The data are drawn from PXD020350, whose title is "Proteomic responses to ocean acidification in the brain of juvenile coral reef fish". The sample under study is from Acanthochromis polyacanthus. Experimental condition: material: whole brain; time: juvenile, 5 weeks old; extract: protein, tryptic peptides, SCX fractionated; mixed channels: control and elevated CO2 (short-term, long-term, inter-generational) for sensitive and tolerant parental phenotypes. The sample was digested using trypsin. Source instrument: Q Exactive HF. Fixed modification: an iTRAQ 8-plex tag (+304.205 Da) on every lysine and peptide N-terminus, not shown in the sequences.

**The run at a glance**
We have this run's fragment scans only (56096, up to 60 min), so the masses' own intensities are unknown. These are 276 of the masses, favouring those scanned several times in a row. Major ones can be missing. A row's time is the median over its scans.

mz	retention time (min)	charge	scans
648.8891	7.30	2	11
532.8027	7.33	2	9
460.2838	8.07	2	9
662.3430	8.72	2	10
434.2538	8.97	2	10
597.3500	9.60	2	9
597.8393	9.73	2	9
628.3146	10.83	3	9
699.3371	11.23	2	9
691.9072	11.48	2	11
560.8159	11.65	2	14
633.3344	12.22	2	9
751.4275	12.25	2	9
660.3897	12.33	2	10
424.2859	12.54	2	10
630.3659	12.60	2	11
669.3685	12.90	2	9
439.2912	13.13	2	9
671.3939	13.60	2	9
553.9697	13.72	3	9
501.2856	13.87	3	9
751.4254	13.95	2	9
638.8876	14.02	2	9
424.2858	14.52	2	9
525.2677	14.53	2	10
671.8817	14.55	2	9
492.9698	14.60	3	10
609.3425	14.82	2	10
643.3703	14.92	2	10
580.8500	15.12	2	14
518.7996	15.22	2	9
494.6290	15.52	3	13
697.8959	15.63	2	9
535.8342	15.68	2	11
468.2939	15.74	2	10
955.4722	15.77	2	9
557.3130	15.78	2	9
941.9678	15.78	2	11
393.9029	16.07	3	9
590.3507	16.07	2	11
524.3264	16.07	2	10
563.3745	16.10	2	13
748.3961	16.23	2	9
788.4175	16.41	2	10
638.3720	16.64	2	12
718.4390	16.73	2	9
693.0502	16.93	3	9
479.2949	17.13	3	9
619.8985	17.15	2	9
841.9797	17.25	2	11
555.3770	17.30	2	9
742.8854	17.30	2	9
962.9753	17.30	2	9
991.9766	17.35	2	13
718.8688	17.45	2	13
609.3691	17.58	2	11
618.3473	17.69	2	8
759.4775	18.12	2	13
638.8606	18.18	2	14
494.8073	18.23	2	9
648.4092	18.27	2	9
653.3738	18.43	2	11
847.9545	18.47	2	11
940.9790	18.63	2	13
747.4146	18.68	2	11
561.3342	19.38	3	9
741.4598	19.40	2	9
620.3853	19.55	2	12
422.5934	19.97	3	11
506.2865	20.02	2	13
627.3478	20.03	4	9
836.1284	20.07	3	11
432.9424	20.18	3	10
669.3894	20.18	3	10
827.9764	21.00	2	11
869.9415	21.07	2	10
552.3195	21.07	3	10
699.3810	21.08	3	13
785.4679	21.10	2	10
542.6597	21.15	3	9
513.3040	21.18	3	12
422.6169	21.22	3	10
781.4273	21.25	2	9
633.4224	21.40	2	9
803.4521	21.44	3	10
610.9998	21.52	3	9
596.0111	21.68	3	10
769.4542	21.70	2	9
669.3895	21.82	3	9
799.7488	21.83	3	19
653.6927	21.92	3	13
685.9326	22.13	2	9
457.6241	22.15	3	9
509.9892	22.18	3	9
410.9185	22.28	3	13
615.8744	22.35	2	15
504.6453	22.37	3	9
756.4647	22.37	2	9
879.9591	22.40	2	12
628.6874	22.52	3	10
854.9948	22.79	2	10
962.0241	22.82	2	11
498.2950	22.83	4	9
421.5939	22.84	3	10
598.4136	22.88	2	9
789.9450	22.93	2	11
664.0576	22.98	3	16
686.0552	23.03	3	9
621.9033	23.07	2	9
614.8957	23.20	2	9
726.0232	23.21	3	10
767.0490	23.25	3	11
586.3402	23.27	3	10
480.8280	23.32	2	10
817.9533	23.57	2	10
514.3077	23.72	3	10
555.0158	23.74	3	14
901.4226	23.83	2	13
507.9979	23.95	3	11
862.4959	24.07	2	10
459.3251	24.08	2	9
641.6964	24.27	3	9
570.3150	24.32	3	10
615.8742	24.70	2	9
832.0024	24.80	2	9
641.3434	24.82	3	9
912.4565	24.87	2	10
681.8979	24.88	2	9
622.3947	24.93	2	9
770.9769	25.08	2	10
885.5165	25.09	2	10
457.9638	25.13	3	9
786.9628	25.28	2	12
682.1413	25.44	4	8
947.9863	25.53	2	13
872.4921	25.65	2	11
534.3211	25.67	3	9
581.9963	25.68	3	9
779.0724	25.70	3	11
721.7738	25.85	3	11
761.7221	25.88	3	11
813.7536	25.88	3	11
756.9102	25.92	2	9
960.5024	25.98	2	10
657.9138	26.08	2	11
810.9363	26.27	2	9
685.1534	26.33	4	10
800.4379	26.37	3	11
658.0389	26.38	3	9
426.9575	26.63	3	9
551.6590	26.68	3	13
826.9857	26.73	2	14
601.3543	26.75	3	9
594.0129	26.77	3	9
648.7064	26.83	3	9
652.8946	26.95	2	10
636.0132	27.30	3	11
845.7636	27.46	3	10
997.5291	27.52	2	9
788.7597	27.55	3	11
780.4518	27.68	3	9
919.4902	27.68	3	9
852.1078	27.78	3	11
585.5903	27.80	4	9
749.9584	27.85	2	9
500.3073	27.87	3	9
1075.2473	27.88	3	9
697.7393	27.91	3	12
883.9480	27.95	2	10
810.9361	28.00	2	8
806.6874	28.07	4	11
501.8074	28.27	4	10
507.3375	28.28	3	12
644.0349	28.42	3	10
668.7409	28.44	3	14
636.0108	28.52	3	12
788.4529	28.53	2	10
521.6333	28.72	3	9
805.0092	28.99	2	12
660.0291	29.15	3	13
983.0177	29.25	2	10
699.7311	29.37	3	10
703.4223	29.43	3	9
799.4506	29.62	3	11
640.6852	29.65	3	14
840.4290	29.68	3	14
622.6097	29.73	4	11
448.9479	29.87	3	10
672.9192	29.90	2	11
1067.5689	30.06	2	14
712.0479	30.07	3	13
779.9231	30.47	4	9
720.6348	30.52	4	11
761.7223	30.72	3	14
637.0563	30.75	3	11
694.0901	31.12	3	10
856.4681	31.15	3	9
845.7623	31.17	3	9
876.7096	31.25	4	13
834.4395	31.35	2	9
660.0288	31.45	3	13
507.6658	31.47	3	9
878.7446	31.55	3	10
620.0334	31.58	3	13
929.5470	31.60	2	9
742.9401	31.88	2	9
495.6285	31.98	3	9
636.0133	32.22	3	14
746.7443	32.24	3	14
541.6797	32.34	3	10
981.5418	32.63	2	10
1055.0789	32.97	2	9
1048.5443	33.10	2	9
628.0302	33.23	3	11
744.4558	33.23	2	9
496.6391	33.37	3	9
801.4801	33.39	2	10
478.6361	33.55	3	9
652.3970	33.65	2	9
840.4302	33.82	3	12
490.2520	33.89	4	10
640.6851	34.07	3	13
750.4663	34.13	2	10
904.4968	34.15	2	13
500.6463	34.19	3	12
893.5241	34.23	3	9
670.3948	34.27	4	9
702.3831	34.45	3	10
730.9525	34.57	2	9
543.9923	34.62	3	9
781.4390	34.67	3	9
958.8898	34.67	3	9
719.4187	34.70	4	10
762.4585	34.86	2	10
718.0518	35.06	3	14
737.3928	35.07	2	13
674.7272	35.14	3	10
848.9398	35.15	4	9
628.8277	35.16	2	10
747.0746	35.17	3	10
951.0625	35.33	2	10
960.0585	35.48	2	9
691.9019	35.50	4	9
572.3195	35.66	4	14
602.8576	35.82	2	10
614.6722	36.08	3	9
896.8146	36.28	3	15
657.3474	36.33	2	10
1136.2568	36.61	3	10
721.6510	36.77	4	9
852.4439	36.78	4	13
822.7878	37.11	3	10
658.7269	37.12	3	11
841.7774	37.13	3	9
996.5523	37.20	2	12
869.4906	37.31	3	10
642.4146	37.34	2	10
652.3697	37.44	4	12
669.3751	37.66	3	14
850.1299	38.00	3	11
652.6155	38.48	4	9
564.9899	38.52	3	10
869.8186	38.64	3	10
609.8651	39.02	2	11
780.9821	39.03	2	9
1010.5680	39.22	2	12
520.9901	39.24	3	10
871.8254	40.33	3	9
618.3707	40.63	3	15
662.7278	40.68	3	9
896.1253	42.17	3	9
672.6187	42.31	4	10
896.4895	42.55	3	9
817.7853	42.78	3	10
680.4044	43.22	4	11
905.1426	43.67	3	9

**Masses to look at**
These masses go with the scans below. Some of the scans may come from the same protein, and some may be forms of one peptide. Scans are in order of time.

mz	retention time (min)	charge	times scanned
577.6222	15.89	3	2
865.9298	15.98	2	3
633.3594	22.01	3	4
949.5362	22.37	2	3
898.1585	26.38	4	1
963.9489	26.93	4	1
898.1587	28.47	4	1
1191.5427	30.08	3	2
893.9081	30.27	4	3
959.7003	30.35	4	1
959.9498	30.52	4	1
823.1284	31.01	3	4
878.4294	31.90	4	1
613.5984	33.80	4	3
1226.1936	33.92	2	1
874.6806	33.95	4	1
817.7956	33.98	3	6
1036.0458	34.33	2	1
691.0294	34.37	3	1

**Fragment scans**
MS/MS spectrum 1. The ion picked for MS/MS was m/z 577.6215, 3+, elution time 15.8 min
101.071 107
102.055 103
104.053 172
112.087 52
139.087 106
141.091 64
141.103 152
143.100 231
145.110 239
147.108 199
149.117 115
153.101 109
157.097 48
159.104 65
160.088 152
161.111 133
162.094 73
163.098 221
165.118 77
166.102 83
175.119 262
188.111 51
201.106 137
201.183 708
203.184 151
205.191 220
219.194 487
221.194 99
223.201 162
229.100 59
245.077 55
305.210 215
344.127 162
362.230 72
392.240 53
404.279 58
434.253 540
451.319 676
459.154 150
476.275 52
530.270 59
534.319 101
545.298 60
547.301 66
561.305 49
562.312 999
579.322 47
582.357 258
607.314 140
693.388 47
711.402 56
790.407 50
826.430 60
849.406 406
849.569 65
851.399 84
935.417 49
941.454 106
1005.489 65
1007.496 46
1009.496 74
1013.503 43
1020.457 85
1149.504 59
Assignment: EQPMDDEMK
Confidence in the match: 99%
Interpreted peaks: b2 562.312, y1 451.319, b1 434.253, y2 582.357, intact tag 305.210, imm M 104.053, int(PMD) 344.127, int(PMDD) 459.154, imm Q 101.071, y5 941.454, imm E 102.055, a2 534.319, b6 1020.457, y4 826.430, b7 1149.504, y3 711.402, b4 790.407, y3-H2O 693.388

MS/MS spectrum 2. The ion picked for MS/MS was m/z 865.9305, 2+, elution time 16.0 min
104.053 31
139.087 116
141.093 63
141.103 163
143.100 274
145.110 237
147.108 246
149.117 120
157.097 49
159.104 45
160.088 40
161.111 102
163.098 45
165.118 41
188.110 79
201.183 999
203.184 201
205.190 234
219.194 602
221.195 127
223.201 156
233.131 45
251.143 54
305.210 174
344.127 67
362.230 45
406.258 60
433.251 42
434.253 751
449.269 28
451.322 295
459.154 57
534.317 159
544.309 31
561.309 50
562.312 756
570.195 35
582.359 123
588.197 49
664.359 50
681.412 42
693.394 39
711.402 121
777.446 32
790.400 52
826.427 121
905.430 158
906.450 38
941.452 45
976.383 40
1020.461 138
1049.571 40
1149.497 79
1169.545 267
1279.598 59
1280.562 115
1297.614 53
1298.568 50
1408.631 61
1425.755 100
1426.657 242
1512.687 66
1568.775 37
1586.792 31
The same neutral mass as scan 1, at another charge and at about the same time. The peaks in common include that scan's b4, b6, b7, y1, y2, y3, y4 and y5.
Assignment: EQPMDDEMK
Confidence in the match: 99%
Interpreted peaks: b2 562.312, b1 434.253, y1 451.322, y7 1169.545, intact tag 305.210, a2 534.317, b5 905.430, b6 1020.461, y2 582.359, y3 711.402, y4 826.427, b7 1149.497, int(PMD) 344.127, a1 406.258, y8-H2O 1279.598, int(PMDD) 459.154, y8 1297.614, b4 790.400, int(PMDDE) 588.197, y5 941.452, y3-H2O 693.394, b2-H2O 544.309, imm M 104.053

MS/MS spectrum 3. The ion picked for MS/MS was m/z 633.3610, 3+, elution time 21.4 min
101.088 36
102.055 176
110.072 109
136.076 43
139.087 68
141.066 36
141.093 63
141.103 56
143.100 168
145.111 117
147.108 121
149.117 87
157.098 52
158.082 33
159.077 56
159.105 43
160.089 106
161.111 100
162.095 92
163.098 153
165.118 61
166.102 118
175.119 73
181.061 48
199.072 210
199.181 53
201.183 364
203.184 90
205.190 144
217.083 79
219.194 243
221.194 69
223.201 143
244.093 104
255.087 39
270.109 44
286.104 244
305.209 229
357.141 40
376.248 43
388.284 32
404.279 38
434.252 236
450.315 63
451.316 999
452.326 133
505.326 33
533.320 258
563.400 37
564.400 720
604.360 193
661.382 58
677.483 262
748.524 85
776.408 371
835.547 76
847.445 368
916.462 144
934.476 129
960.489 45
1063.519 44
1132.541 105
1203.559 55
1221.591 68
Assignment: EVAGDASESALLK
Confidence in the match: 99%
Interpreted peaks: y1 451.316, y2 564.400, b5 776.408, b6 847.445, y3 677.483, b2 533.320, b1 434.252, intact tag 305.209, int(SE-H2O) 199.072, b3 604.360, imm E 102.055, b7-H2O 916.462, b7 934.476, b9-H2O 1132.541, int(AGD) 244.093, y4 748.524, int(SE) 217.083, y5 835.547, b10 1221.591, b4 661.382, int(AS) 159.077, b10-H2O 1203.559, b8 1063.519, int(AS-H2O) 141.066, a2 505.326

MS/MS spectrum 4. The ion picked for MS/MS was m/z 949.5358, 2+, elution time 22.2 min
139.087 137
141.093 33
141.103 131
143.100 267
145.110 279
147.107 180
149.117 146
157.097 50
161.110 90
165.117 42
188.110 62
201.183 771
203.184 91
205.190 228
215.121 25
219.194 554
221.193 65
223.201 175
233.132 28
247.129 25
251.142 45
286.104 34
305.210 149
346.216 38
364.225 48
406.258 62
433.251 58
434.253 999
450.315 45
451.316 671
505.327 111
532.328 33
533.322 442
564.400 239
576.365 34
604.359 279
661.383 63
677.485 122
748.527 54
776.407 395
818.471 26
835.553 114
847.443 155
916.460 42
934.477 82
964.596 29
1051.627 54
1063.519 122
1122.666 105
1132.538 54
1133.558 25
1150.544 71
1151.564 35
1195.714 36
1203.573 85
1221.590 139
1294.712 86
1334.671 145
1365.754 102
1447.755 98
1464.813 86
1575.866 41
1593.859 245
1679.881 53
Same neutral mass as scan 3, at another charge. Recurring here: that scan's b7, b8, b10, y1, y2, y3, y4 and y5.
Assignment: EVAGDASESALLK
Confidence in the match: 99%
Interpreted peaks: b1 434.253, y1 451.316, b2 533.322, b5 776.407, b3 604.359, y2 564.400, b6 847.443, intact tag 305.210, b11 1334.671, b10 1221.590, y3 677.485, b8 1063.519, y5 835.553, a2 505.327, y8 1122.666, y11 1365.754, b12 1447.755, y12 1464.813, y10 1294.712, b10-H2O 1203.573, b7 934.477, b9 1150.544, b4 661.383, a1 406.258, b9-H2O 1132.538, y4 748.527, y7 1051.627, b7-H2O 916.460, a3 576.365, y6 964.596

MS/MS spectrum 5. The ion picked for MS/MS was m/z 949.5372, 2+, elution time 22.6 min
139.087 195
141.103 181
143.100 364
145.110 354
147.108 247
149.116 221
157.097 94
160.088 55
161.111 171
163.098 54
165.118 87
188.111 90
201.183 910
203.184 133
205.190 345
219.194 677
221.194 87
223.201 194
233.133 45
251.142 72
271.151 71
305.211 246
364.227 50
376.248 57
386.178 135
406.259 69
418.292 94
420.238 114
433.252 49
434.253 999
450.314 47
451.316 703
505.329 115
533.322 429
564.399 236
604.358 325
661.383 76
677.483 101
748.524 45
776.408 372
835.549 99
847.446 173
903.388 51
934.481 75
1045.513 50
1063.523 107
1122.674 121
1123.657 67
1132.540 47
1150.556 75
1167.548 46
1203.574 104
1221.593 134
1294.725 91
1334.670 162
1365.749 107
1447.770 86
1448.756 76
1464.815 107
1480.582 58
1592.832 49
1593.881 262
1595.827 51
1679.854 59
The same neutral mass as scan 3, in a different charge state. Recurring here: scan 3's b7, b8, b10, y1, y2, y3, y4 and y5.
Assignment: EVAGDASESALLK
Confidence in the match: 99%
Interpreted peaks: b1 434.253, y1 451.316, b2 533.322, b5 776.408, b3 604.358, intact tag 305.211, y2 564.399, b6 847.446, b11 1334.670, b10 1221.593, y8 1122.674, a2 505.329, b8 1063.523, y11 1365.749, y12 1464.815, b10-H2O 1203.574, y3 677.483, y5 835.549, y10 1294.725, b12 1447.770, b4 661.383, b9 1150.556, b7 934.481, a1 406.259, b8-H2O 1045.513, b9-H2O 1132.540, y4 748.524

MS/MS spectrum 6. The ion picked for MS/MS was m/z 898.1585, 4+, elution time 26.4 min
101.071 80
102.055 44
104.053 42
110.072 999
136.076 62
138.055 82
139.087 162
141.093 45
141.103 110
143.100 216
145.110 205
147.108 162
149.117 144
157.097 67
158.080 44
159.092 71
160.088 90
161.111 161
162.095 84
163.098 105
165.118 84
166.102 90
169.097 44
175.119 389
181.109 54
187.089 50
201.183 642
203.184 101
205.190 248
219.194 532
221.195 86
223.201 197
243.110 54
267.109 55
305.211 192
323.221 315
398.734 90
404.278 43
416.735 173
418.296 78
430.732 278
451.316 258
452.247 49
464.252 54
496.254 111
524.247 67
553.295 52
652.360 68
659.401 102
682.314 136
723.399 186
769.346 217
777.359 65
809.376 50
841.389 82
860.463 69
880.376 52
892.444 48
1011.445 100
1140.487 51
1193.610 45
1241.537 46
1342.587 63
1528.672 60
Assignment: M[Oxidation]TVAHMWFDNQIHEADTTENQSGTSFDR with an M+1 precursor
Confidence in the match: 99%
Interpreted peaks: imm H 110.072, y1 175.119, b5²⁺ 430.732, y7 769.346, intact tag 305.211, b4 723.399, y6 682.314, b6²⁺ 496.254, b4-CH4SO 659.401, y9 1011.445, b11²⁺ 841.389, imm Q 101.071, imm W 159.092, b5 860.463, b3 652.360, y4 524.247, b10²⁺ 777.359, y12 1342.587, y8-NH3 880.376, b2 553.295, y10 1140.487, b1 452.247, y11 1241.537, imm E 102.055, imm M 104.053

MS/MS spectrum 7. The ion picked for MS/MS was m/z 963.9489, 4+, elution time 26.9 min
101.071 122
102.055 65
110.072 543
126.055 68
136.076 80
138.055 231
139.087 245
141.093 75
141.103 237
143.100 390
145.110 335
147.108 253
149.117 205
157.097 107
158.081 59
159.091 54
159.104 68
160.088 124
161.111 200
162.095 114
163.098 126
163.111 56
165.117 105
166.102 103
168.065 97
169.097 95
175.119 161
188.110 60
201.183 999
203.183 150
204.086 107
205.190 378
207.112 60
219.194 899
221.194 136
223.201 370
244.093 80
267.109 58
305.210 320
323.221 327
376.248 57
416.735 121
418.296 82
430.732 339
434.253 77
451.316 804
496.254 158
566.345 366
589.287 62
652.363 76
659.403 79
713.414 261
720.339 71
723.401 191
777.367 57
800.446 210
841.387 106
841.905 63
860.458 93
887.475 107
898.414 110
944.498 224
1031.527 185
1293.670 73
Assignment: M[Oxidation]TVAHMWFDNQIHEADTTEDQSGSSFDK with an M+1 precursor
Confidence in the match: 95%
Interpreted peaks: y1 451.316, imm H 110.072, y2 566.345, b5²⁺ 430.732, intact tag 305.210, y3 713.414, y6 944.498, y4 800.446, b4 723.401, y7 1031.527, b6²⁺ 496.254, imm Q 101.071, y5 887.475, b11²⁺ 841.387, b5 860.458, b4-CH4SO 659.403, b3 652.363, b9²⁺ 720.339, imm E 102.055, b7²⁺ 589.287, b10²⁺ 777.367, imm W 159.091

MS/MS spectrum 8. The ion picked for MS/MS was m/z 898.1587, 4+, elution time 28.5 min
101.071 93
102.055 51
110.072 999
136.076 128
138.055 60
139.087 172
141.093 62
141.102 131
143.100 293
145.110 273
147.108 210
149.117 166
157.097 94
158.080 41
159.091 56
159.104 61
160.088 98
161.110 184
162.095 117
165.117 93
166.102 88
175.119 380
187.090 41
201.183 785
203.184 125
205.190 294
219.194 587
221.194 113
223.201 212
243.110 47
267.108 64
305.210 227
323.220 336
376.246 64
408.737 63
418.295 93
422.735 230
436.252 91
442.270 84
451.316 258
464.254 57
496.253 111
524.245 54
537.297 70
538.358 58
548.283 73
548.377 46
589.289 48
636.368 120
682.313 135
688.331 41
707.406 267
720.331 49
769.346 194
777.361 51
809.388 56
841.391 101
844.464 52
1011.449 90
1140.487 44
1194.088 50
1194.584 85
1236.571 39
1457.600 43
Assignment: MTVAHM[Oxidation]WFDNQIHEADTTENQSGTSFDR with an M+1 precursor
Confidence in the match: 99%
Interpreted peaks: imm H 110.072, y1 175.119, b4 707.406, b5²⁺ 422.735, intact tag 305.210, y7 769.346, y6 682.313, b3 636.368, b6²⁺ 496.253, b11²⁺ 841.391, imm Q 101.071, b1 436.252, y9 1011.449, b2 537.297, imm W 159.091, y4 524.245, b5 844.464, imm E 102.055, b10²⁺ 777.361, b7²⁺ 589.289, y10 1140.487, y13 1457.600

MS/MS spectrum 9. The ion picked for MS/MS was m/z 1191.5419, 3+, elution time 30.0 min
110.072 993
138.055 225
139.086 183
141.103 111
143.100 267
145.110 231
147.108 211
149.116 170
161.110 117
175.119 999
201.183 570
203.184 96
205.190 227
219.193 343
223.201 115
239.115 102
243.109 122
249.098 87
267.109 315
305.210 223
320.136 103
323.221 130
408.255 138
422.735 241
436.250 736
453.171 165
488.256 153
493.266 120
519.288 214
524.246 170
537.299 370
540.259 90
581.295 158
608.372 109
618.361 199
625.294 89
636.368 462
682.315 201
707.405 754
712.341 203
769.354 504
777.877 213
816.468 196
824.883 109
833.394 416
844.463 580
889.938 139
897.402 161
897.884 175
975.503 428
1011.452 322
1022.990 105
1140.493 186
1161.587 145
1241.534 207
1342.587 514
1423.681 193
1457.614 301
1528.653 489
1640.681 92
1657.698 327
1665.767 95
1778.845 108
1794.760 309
Assignment: MTVAHMWFDNQIHEADTTENQSGTSFDR
Confidence in the match: 99%
Interpreted peaks: y1 175.119, imm H 110.072, b4 707.405, b1 436.250, b5 844.463, y12 1342.587, y7 769.354, y14 1528.653, b3 636.368, b6 975.503, b11²⁺ 833.394, b2 537.299, y15 1657.698, y9 1011.452, int(HE) 267.109, y16 1794.760, y13 1457.614, b5²⁺ 422.735, b2-H2O 519.288, y11 1241.534, b9²⁺ 712.341, y6 682.315, b3-H2O 618.361, a5 816.468, b9 1423.681, y10 1140.493, y16²⁺ 897.884, y4 524.246, int(HEAD) 453.171, y8 897.402, b7²⁺ 581.295, b6²⁺ 488.256, b7 1161.587, b12²⁺ 889.938, a1 408.255, int(NQ) 243.109, a3 608.372, b11-NH3²⁺ 824.883, b12 1778.845, b14²⁺ 1022.990, int(HE-CO) 239.115, b11 1665.767, y15-NH3 1640.681, y5 625.294, int(HE-H2O) 249.098

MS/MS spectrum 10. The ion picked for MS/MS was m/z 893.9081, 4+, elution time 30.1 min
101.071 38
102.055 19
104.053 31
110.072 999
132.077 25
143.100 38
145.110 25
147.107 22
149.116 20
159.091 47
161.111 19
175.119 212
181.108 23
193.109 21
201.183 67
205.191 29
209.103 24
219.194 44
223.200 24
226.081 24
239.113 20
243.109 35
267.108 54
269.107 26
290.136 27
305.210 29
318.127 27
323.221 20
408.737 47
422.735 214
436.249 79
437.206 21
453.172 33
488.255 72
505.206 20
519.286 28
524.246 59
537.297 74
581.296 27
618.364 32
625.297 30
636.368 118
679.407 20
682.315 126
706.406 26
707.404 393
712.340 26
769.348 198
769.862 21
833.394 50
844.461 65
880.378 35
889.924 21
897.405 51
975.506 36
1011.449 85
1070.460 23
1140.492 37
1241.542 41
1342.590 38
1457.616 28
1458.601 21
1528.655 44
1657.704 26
Same neutral mass as scan 9, at another charge and at about the same time. Recurring here: that scan's y8, y9, y10, y11, y12, y13, y14 and y15.
Assignment: MTVAHMWFDNQIHEADTTENQSGTSFDR
Confidence in the match: 99%
Interpreted peaks: imm H 110.072, b4 707.404, b5²⁺ 422.735, y1 175.119, y7 769.348, y6 682.315, b3 636.368, y9 1011.449, b1 436.249, b2 537.297, b6²⁺ 488.255, b5 844.461, y4 524.246, int(HE) 267.108, y8 897.405, b11²⁺ 833.394, imm W 159.091, y14 1528.655, y11 1241.542, y12 1342.590, imm Q 101.071, y10 1140.492, b6 975.506, y8-NH3 880.378, int(NQ) 243.109, int(HEAD) 453.172, b3-H2O 618.364, imm M 104.053, y5 625.297, intact tag 305.210, y13 1457.616, b2-H2O 519.286, int(MW) 318.127, b7²⁺ 581.296, int(HM) 269.107, y15 1657.704, b9²⁺ 712.340, int(AH) 209.103, int(AH-CO) 181.108, b12²⁺ 889.924, y3 437.206, int(HE-CO) 239.113, a4 679.407, int(FDNQ) 505.206, imm E 102.055

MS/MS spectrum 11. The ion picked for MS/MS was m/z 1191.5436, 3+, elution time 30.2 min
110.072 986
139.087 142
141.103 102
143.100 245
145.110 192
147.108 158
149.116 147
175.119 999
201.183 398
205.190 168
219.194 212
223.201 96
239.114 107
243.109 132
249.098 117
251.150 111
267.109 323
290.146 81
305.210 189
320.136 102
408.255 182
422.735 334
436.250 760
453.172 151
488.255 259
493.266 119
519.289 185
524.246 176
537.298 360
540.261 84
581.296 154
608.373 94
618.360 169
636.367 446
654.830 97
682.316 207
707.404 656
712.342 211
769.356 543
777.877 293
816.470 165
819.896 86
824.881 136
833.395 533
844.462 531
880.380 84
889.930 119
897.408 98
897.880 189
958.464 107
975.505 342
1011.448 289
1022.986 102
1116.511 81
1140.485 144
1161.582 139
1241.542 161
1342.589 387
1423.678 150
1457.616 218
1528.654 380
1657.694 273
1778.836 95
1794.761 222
Same precursor as scan 9 and at about the same time. Shared peaks include that scan's y10, y11, y12, y13, y14, y15, y16 and y16²⁺.
Assignment: MTVAHMWFDNQIHEADTTENQSGTSFDR
Confidence in the match: 99%
Interpreted peaks: y1 175.119, imm H 110.072, b1 436.250, b4 707.404, y7 769.356, b11²⁺ 833.395, b5 844.462, b3 636.367, y12 1342.589, y14 1528.654, b2 537.298, b6 975.505, b5²⁺ 422.735, int(HE) 267.109, y9 1011.448, y15 1657.694, b6²⁺ 488.255, y16 1794.761, y13 1457.616, b9²⁺ 712.342, y6 682.316, y16²⁺ 897.880, intact tag 305.210, b2-H2O 519.289, a1 408.255, y4 524.246, b3-H2O 618.360, a5 816.470, y11 1241.542, b7²⁺ 581.296, int(HEAD) 453.172, b9 1423.678, y10 1140.485, b7 1161.582, b11-NH3²⁺ 824.881, int(NQ) 243.109, b12²⁺ 889.930, int(HE-H2O) 249.098, int(IH) 251.150, int(HE-CO) 239.114, b13²⁺ 958.464, b14²⁺ 1022.986, y8 897.408, b8²⁺ 654.830, a3 608.373, y8-NH3 880.380, y2 290.146

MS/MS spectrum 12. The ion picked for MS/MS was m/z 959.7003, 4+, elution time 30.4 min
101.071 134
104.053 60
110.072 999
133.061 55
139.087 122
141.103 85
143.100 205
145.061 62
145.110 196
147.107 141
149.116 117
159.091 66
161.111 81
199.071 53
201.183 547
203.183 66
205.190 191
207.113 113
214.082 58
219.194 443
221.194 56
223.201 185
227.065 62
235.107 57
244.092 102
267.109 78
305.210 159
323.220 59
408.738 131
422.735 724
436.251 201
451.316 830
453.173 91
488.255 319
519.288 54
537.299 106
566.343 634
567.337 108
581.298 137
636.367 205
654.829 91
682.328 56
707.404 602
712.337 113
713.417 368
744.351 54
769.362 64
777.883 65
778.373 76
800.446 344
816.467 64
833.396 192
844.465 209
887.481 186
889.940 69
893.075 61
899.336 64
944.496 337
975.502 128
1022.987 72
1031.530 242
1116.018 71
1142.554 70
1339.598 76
Assignment: MTVAHMWFDNQIHEADTTEDQSGSSFDK
Confidence in the match: 99%
Interpreted peaks: imm H 110.072, y1 451.316, b5²⁺ 422.735, y2 566.343, b4 707.404, y3 713.417, y4 800.446, y6 944.496, b6²⁺ 488.255, y7 1031.530, b5 844.465, b3 636.367, b1 436.251, b11²⁺ 833.396, y5 887.481, intact tag 305.210, b7²⁺ 581.298, imm Q 101.071, b6 975.502, int(SF-CO) 207.113, b9²⁺ 712.337, b2 537.299, int(DQ) 244.092, int(HEAD) 453.173, b8²⁺ 654.829, int(HE) 267.109, b14²⁺ 1022.987, b16²⁺ 1116.018, y8-NH3 1142.554, b12²⁺ 889.940, imm W 159.091, b10²⁺ 769.362, a5 816.467, int(SG) 145.061, b20³⁺ 893.075, imm M 104.053, int(SF) 235.107, b14³⁺ 682.328, b2-H2O 519.288, b16³⁺ 744.351

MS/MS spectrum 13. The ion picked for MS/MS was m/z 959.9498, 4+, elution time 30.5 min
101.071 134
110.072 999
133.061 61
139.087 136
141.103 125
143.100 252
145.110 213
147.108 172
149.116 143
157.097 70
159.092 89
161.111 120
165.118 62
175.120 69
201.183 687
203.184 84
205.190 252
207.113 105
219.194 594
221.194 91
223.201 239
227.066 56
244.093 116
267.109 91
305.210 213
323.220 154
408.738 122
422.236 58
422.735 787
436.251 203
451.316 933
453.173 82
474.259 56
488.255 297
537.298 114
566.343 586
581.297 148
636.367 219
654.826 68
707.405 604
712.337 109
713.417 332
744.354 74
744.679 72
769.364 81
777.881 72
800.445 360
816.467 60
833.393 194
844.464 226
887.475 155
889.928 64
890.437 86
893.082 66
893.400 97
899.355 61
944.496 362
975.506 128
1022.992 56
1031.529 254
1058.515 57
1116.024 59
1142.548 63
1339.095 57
Assignment: MTVAHMWFDNQIHEADTTEDQSGSSFDK with an M+1 precursor
Confidence in the match: 98%
Interpreted peaks: imm H 110.072, y1 451.316, b5²⁺ 422.735, b4 707.405, y2 566.343, y6 944.496, y4 800.445, y3 713.417, b6²⁺ 488.255, y7 1031.529, b5 844.464, b3 636.367, intact tag 305.210, b1 436.251, b11²⁺ 833.393, y5 887.475, b7²⁺ 581.297, imm Q 101.071, b6 975.506, int(DQ) 244.093, b2 537.298, b9²⁺ 712.337, int(HE) 267.109, imm W 159.092, b12²⁺ isotope 890.437, int(HEAD) 453.173, b10²⁺ 769.364, b16³⁺ 744.354, b8²⁺ 654.826, b20³⁺ 893.082, b12²⁺ 889.928, y8-NH3 1142.548, a5 816.467, b16²⁺ 1116.024, b15²⁺ 1058.515, b20²⁺ 1339.095, b14²⁺ 1022.992

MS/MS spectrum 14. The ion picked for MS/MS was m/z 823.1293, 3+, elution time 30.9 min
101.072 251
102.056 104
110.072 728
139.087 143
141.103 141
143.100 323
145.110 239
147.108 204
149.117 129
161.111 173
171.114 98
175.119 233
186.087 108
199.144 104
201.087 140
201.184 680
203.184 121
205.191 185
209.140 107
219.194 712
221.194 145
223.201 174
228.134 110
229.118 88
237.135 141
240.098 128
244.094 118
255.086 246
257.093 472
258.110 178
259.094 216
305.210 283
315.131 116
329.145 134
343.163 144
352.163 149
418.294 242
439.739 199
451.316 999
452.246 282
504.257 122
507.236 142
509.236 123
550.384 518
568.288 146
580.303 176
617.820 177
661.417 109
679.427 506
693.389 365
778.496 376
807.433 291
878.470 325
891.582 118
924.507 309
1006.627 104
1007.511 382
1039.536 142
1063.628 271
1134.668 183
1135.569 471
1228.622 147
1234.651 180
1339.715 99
Assignment: M[Oxidation]QINAEQVVAGDLVEVK
Confidence in the match: 99%
Interpreted peaks: y1 451.316, y2 550.384, y3 679.427, b7 1135.569, b6 1007.511, y4 778.496, b3 693.389, b5 878.470, b4 807.433, intact tag 305.210, b1 452.246, y7 1063.628, imm Q 101.072, y8 1134.668, b8 1234.651, b2 580.303, int(VAGD) 343.163, int(AEQ) 329.145, y5 891.582, int(AGD) 244.094, int(NAE) 315.131, int(VAG) 228.134, y3-H2O 661.417, imm E 102.056

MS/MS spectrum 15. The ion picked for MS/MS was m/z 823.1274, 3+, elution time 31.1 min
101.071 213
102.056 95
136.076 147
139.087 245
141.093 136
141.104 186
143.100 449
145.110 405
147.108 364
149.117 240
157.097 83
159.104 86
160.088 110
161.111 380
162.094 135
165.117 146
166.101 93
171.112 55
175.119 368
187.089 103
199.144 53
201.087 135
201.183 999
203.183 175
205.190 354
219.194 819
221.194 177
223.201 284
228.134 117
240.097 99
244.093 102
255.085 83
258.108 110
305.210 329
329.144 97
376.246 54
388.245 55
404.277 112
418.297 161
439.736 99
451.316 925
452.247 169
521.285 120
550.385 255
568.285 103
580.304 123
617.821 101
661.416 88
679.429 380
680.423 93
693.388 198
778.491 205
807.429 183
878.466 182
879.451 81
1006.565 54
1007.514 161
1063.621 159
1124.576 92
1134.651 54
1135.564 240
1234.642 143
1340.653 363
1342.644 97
Same precursor as scan 14 and at about the same time. The peaks in common include scan 14's b7, b8, y1, y2, y3, y4, y7 and y8.
Assignment: M[Oxidation]QINAEQVVAGDLVEVK
Confidence in the match: 99%
Interpreted peaks: y1 451.316, y3 679.429, intact tag 305.210, y2 550.385, b7 1135.564, imm Q 101.071, y4 778.491, b3 693.388, b4 807.429, b5 878.466, b1 452.247, b6 1007.514, y7 1063.621, b8 1234.642, b2 580.304, int(VAG) 228.134, int(AGD) 244.093, int(AEQ) 329.144, imm E 102.056, y3-H2O 661.416, y8 1134.651

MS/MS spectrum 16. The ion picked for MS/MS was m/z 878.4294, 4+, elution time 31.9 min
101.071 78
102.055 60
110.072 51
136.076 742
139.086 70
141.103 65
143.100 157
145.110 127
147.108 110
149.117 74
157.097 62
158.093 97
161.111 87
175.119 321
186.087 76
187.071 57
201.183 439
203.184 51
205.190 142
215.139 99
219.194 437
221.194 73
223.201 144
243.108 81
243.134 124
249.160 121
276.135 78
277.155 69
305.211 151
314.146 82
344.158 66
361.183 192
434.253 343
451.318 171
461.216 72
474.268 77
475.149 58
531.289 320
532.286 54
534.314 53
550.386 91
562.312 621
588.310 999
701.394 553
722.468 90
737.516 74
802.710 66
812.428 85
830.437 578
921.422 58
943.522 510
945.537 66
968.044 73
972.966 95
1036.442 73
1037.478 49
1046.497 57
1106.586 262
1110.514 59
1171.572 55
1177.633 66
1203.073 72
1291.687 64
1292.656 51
Assignment: EQPM[Oxidation]DDEM[Oxidation]KEAFQNAYLELGGLGER
Confidence in the match: 99%
Interpreted peaks: y6 588.310, imm Y 136.076, b2 562.312, y8 830.437, y7 701.394, y9 943.522, b1 434.253, y1 175.119, y5 531.289, y10 1106.586, y3 361.183, intact tag 305.211, int(LE) 243.134, int(YL-CO) 249.160, int(LE-CO) 215.139, y1-NH3 158.093, b11²⁺ 972.966, y8-H2O 812.428, int(QNA) 314.146, int(QN) 243.108, int(FQ) 276.135, imm Q 101.071, y4 474.268, int(NA) 186.087, int(AFQN) 461.216, b15²⁺ 1203.073, int(YL) 277.155, y3-NH3 344.158, imm E 102.055, int(PM[Oxidation]DD) 475.149, b5 921.422, int(GE) 187.071, b12²⁺ 1046.497, a2 534.314

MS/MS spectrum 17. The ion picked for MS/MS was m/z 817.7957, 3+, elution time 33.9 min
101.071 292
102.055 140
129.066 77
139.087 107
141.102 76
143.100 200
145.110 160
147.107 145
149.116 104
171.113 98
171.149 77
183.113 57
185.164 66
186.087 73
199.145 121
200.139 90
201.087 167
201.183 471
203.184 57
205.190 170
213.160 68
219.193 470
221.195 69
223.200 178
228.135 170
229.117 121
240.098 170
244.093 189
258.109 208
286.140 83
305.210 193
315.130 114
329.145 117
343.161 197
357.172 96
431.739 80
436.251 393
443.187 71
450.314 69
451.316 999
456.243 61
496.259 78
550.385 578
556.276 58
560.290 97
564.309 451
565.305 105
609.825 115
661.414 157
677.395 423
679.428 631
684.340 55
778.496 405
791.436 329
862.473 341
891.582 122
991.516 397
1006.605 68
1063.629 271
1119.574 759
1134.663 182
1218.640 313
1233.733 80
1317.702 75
Against scan 15, this peptide measures about 16.00 Da lighter. The peaks in common include that scan's y1, y2, y3, y4, y7 and y8. Shifted by that mass: scan 15's b1 to 436.251, b2 to 564.309, b3 to 677.395, b4 to 791.436, b5 to 862.473.
Assignment: MQINAEQVVAGDLVEVK
Confidence in the match: 99%
Interpreted peaks: y1 451.316, b7 1119.574, y3 679.428, y2 550.385, b2 564.309, b3 677.395, y4 778.496, b6 991.516, b1 436.251, b5 862.473, b4 791.436, b8 1218.640, imm Q 101.071, y7 1063.629, int(EQ) 258.109, int(VAGD) 343.161, intact tag 305.210, int(AGD) 244.093, y8 1134.663, int(IN) 228.135, int(EQ-H2O) 240.098, int(AE) 201.087, y3-H2O 661.414, imm E 102.055, y5 891.582, int(VV) 199.145, int(DL) 229.117, int(AEQ) 329.145, int(NAE) 315.130, int(VA) 171.113, int(IN-CO) 200.139, int(GDL) 286.140, y9 1233.733, int(VV-CO) 171.149, int(AG) 129.066, b9 1317.702, int(NA) 186.087, int(NAEQ) 443.187, y6 1006.605, int(LV) 213.160, int(LV-CO) 185.164, int(EQVV) 456.243

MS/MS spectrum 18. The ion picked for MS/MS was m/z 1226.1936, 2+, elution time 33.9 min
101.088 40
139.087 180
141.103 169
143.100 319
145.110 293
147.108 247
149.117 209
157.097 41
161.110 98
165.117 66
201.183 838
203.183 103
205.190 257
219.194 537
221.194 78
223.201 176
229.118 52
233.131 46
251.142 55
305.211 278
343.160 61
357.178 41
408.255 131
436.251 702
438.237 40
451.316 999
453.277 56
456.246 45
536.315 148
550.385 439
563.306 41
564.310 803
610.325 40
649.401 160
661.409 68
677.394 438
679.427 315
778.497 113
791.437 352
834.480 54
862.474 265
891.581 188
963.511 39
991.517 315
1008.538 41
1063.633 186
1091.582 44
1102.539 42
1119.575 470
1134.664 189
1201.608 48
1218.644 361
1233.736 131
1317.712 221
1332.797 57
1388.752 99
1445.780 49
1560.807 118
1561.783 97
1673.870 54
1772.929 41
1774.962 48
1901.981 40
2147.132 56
Same neutral mass as scan 17, in a different charge state and at about the same time. Recurring here: that scan's y1, y2, y3, y4, y5, y7, y8 and y9.
Assignment: MQINAEQVVAGDLVEVK
Confidence in the match: 99%
Interpreted peaks: y1 451.316, b2 564.310, b1 436.251, b7 1119.575, y2 550.385, b3 677.394, b8 1218.644, b4 791.437, b6 991.517, y3 679.427, intact tag 305.211, b5 862.474, b9 1317.712, y8 1134.664, y5 891.581, y7 1063.633, a3 649.401, a2 536.315, a1 408.255, y9 1233.736, b12 1560.807, y4 778.497, b10 1388.752, y3-H2O 661.409, int(VAGD) 343.160, y10 1332.797, b13 1673.870, a5 834.480, int(DL) 229.118, b11 1445.780, y14 1774.962, b8-NH3 1201.608, int(EQVV) 456.246, a7 1091.582, b7-NH3 1102.539, int(EQV) 357.178, b14 1772.929, b15 1901.981

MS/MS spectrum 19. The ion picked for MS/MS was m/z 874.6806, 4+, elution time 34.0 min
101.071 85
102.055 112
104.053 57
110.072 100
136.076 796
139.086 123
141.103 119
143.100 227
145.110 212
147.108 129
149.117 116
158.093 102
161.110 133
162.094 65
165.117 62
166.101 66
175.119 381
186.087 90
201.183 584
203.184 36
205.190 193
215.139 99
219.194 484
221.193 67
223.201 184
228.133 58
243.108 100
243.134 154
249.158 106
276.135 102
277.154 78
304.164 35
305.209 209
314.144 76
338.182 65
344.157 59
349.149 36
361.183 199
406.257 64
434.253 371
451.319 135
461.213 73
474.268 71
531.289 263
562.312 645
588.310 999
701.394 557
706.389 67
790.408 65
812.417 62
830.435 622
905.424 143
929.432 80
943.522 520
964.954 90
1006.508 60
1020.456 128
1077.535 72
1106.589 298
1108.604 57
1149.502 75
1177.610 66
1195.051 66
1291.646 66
Assignment: EQPMDDEM[Oxidation]KEAFQNAYLELGGLGER with an M+1 precursor
Confidence in the match: 95%
Interpreted peaks: y6 588.310, imm Y 136.076, b2 562.312, y8 830.435, y7 701.394, y9 943.522, y1 175.119, b1 434.253, y10 1106.589, y5 531.289, y3 361.183, int(LE) 243.134, b5 905.424, b6 1020.456, imm E 102.055, int(YL-CO) 249.158, int(FQ) 276.135, y1-NH3 158.093, int(QN) 243.108, int(LE-CO) 215.139, b11²⁺ 964.954, int(NA) 186.087, imm Q 101.071, b10²⁺ 929.432, int(YL) 277.154, int(QNA) 314.144, b7 1149.502, int(AFQN) 461.213, y4 474.268, b15²⁺ 1195.051, y12 1291.646, y11 1177.610, b4 790.408, a1 406.257, y8-H2O 812.417, y3-NH3 344.157, int(LGG) 228.133, imm M 104.053, int(NAY) 349.149, y2 304.164

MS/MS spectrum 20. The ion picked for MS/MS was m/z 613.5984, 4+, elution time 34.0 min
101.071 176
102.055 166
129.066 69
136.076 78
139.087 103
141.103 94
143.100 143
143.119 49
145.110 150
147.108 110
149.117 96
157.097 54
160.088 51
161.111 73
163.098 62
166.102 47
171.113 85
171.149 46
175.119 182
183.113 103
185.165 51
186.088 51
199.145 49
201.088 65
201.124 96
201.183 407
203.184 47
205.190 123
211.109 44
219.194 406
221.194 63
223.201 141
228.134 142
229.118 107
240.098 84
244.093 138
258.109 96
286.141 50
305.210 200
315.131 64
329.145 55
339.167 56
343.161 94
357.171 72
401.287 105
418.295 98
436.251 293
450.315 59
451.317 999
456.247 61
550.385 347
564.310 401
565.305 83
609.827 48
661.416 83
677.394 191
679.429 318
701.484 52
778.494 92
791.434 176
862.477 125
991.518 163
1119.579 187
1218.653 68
The same neutral mass as scan 17, in a different charge state and at about the same time. Recurring here: scan 17's b5, b6, b7, b8, y1, y2, y3 and y4.
Assignment: MQINAEQVVAGDLVEVK
Confidence in the match: 99%
Interpreted peaks: y1 451.317, b2 564.310, y2 550.385, y3 679.429, b1 436.251, intact tag 305.210, b3 677.394, b7 1119.579, imm Q 101.071, b4 791.434, imm E 102.055, b6 991.518, int(IN) 228.134, int(AGD) 244.093, b5 862.477, int(DL) 229.118, int(DL-CO) 201.124, int(EQ) 258.109, int(VAGD) 343.161, y4 778.494, int(VA) 171.113, int(EQ-H2O) 240.098, y3-H2O 661.416, int(AG) 129.066, b8 1218.653, int(AE) 201.088, int(NAE) 315.131, int(EQVV) 456.247, int(AEQ) 329.145, int(NA) 186.088, int(GDL) 286.141, int(VV) 199.145, int(VA-CO) 143.119, int(VV-CO) 171.149

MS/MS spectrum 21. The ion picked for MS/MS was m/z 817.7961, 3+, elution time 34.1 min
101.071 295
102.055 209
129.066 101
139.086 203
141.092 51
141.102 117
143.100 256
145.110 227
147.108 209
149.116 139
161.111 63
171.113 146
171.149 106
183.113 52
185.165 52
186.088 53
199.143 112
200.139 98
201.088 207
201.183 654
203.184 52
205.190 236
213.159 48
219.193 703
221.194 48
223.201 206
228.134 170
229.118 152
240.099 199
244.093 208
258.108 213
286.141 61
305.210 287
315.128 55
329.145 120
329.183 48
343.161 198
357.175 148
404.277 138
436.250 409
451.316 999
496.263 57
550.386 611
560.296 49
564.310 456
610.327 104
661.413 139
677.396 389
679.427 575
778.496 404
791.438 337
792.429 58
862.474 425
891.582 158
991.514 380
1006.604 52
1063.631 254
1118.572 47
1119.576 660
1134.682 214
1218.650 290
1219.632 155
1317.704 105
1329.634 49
The same precursor as scan 17 and at about the same time. The peaks in common include scan 17's b9, y1, y2, y3, y4, y5, y6 and y7.
Assignment: MQINAEQVVAGDLVEVK
Confidence in the match: 99%
Interpreted peaks: y1 451.316, b7 1119.576, y2 550.386, y3 679.427, b2 564.310, b5 862.474, b1 436.250, y4 778.496, b3 677.396, b6 991.514, b4 791.438, imm Q 101.071, b8 1218.650, intact tag 305.210, y7 1063.631, int(EQ) 258.108, imm E 102.055, int(AGD) 244.093, int(AE) 201.088, int(EQ-H2O) 240.099, int(VAGD) 343.161, int(IN) 228.134, y5 891.582, int(DL) 229.118, int(EQV) 357.175, int(VA) 171.113, y3-H2O 661.413, int(AEQ) 329.145, int(VV) 199.143, int(VV-CO) 171.149, b9 1317.704, int(AG) 129.066, int(IN-CO) 200.139, int(GDL) 286.141, int(NAE) 315.128, int(NA) 186.088, int(LV-CO) 185.165, y6 1006.604, int(LV) 213.159

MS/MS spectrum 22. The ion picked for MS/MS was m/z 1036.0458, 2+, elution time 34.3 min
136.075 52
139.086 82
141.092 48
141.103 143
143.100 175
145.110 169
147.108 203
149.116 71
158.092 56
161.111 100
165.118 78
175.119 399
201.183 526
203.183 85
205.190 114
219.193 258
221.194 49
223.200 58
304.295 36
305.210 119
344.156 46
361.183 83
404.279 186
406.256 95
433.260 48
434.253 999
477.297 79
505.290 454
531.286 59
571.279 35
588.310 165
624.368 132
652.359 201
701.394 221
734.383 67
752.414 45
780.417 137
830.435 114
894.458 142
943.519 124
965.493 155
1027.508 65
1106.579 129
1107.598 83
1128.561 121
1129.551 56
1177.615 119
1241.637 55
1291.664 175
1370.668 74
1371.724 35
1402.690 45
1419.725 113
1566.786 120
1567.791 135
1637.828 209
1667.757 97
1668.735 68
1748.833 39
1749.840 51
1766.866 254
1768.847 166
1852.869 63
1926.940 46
Compared with scan 16, the neutral mass is about 1439.61 Da lighter. Recurring here: scan 16's y1, y3, y5, y6, y7, y8, y9 and y10.
Assignment: EAFQNAYLELGGLGER
Confidence in the match: 99%
Interpreted peaks: b1 434.253, b2 505.290, y1 175.119, y7 701.394, y15 1637.828, b3 652.359, y12 1291.664, y6 588.310, b6 965.493, b5 894.458, b4 780.417, y14 isotope 1567.791, a3 624.368, y10 1106.579, y9 943.519, b7 1128.561, y14 1566.786, intact tag 305.210, y11 1177.615, y8 830.435, y13 1419.725, a1 406.256, y3 361.183, a2 477.297, b9 1370.668, y5 531.286, y1-NH3 158.092, b8 1241.637, imm Y 136.075, y3-NH3 344.156, y13-NH3 1402.690, y6-NH3 571.279

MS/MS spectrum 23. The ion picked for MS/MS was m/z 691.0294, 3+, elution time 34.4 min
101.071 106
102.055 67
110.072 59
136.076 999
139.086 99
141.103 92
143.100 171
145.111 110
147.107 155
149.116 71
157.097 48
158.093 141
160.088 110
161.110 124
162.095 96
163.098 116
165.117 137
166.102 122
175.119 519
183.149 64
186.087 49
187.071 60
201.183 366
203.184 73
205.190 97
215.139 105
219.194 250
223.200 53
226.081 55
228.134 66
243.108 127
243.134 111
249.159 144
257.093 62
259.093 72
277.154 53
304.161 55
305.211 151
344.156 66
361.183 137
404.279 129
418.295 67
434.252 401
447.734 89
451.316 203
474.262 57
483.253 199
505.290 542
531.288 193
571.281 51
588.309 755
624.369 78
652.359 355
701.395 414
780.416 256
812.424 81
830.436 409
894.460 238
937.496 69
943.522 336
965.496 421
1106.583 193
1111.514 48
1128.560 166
The same neutral mass as scan 22, at another charge and at about the same time. Shared peaks include that scan's y1, y3, y5, y6, y7, y8, y9 and y10.
Assignment: EAFQNAYLELGGLGER
Confidence in the match: 99%
Interpreted peaks: imm Y 136.076, y6 588.309, b2 505.290, y1 175.119, b6 965.496, y7 701.395, y8 830.436, b1 434.252, b3 652.359, y9 943.522, b4 780.416, b5 894.460, y5 531.288, y10 1106.583, b7 1128.560, intact tag 305.211, int(YL-CO) 249.159, y1-NH3 158.093, y3 361.183, int(QN) 243.108, int(LE) 243.134, imm Q 101.071, int(LE-CO) 215.139, y8-H2O 812.424, a3 624.369, a6 937.496, imm E 102.055, y3-NH3 344.156, int(LGG) 228.134, int(GE) 187.071, y4 474.262, y2 304.161, int(YL) 277.154, y6-NH3 571.281, int(NA) 186.087

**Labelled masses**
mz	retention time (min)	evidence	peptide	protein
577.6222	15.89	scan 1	EQPMDDEMK	a variant or close relative of Sodium/potassium-transporting ATPase subunit alpha (A0A3Q1G984)
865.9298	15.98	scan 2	EQPMDDEMK	a variant or close relative of Sodium/potassium-transporting ATPase subunit alpha (A0A3Q1G984)
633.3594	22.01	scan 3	EVAGDASESALLK	a variant or close relative of Sodium/potassium-transporting ATPase subunit alpha (A0A3Q1G984)
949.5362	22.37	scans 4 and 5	EVAGDASESALLK	a variant or close relative of Sodium/potassium-transporting ATPase subunit alpha (A0A3Q1G984)
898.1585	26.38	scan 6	M[Oxidation]TVAHMWFDNQIHEADTTENQSGTSFDR with an M+1 precursor	a variant or close relative of Sodium/potassium-transporting ATPase subunit alpha (A0A3Q1G984)
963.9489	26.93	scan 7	M[Oxidation]TVAHMWFDNQIHEADTTEDQSGSSFDK with an M+1 precursor	a variant or close relative of Sodium/potassium-transporting ATPase subunit alpha (A0A3Q1G984)
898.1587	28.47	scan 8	MTVAHM[Oxidation]WFDNQIHEADTTENQSGTSFDR with an M+1 precursor	a variant or close relative of Sodium/potassium-transporting ATPase subunit alpha (A0A3Q1G984)
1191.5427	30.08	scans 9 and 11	MTVAHMWFDNQIHEADTTENQSGTSFDR	a variant or close relative of Sodium/potassium-transporting ATPase subunit alpha (A0A3Q1G984)
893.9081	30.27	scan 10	MTVAHMWFDNQIHEADTTENQSGTSFDR	a variant or close relative of Sodium/potassium-transporting ATPase subunit alpha (A0A3Q1G984)
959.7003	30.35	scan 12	MTVAHMWFDNQIHEADTTEDQSGSSFDK	a variant or close relative of Sodium/potassium-transporting ATPase subunit alpha (A0A3Q1G984)
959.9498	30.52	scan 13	MTVAHMWFDNQIHEADTTEDQSGSSFDK with an M+1 precursor	a variant or close relative of Sodium/potassium-transporting ATPase subunit alpha (A0A3Q1G984)
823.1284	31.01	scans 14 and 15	M[Oxidation]QINAEQVVAGDLVEVK	a variant or close relative of Sodium/potassium-transporting ATPase subunit alpha (A0A3Q1G984)
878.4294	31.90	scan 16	EQPM[Oxidation]DDEM[Oxidation]KEAFQNAYLELGGLGER	a variant or close relative of Sodium/potassium-transporting ATPase subunit alpha (A0A3Q1G984)
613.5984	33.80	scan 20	MQINAEQVVAGDLVEVK	a variant or close relative of Sodium/potassium-transporting ATPase subunit alpha (A0A3Q1G984)
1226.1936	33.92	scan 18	MQINAEQVVAGDLVEVK	a variant or close relative of Sodium/potassium-transporting ATPase subunit alpha (A0A3Q1G984)
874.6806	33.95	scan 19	EQPMDDEM[Oxidation]KEAFQNAYLELGGLGER with an M+1 precursor	a variant or close relative of Sodium/potassium-transporting ATPase subunit alpha (A0A3Q1G984)
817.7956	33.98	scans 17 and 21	MQINAEQVVAGDLVEVK	a variant or close relative of Sodium/potassium-transporting ATPase subunit alpha (A0A3Q1G984)
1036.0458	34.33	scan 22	EAFQNAYLELGGLGER	a variant or close relative of Sodium/potassium-transporting ATPase subunit alpha (A0A3Q1G984)
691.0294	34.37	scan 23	EAFQNAYLELGGLGER	a variant or close relative of Sodium/potassium-transporting ATPase subunit alpha (A0A3Q1G984)

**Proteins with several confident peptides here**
- Scans 1, 2, 3, 4, 5, 6, 7, 8, 9, 10, 11, 12, 13, 14, 15, 16, 17, 18, 19, 20, 21, 22 and 23: 7 peptides of Sodium/potassium-transporting ATPase subunit alpha (A0A3Q1G984) or of its close relatives.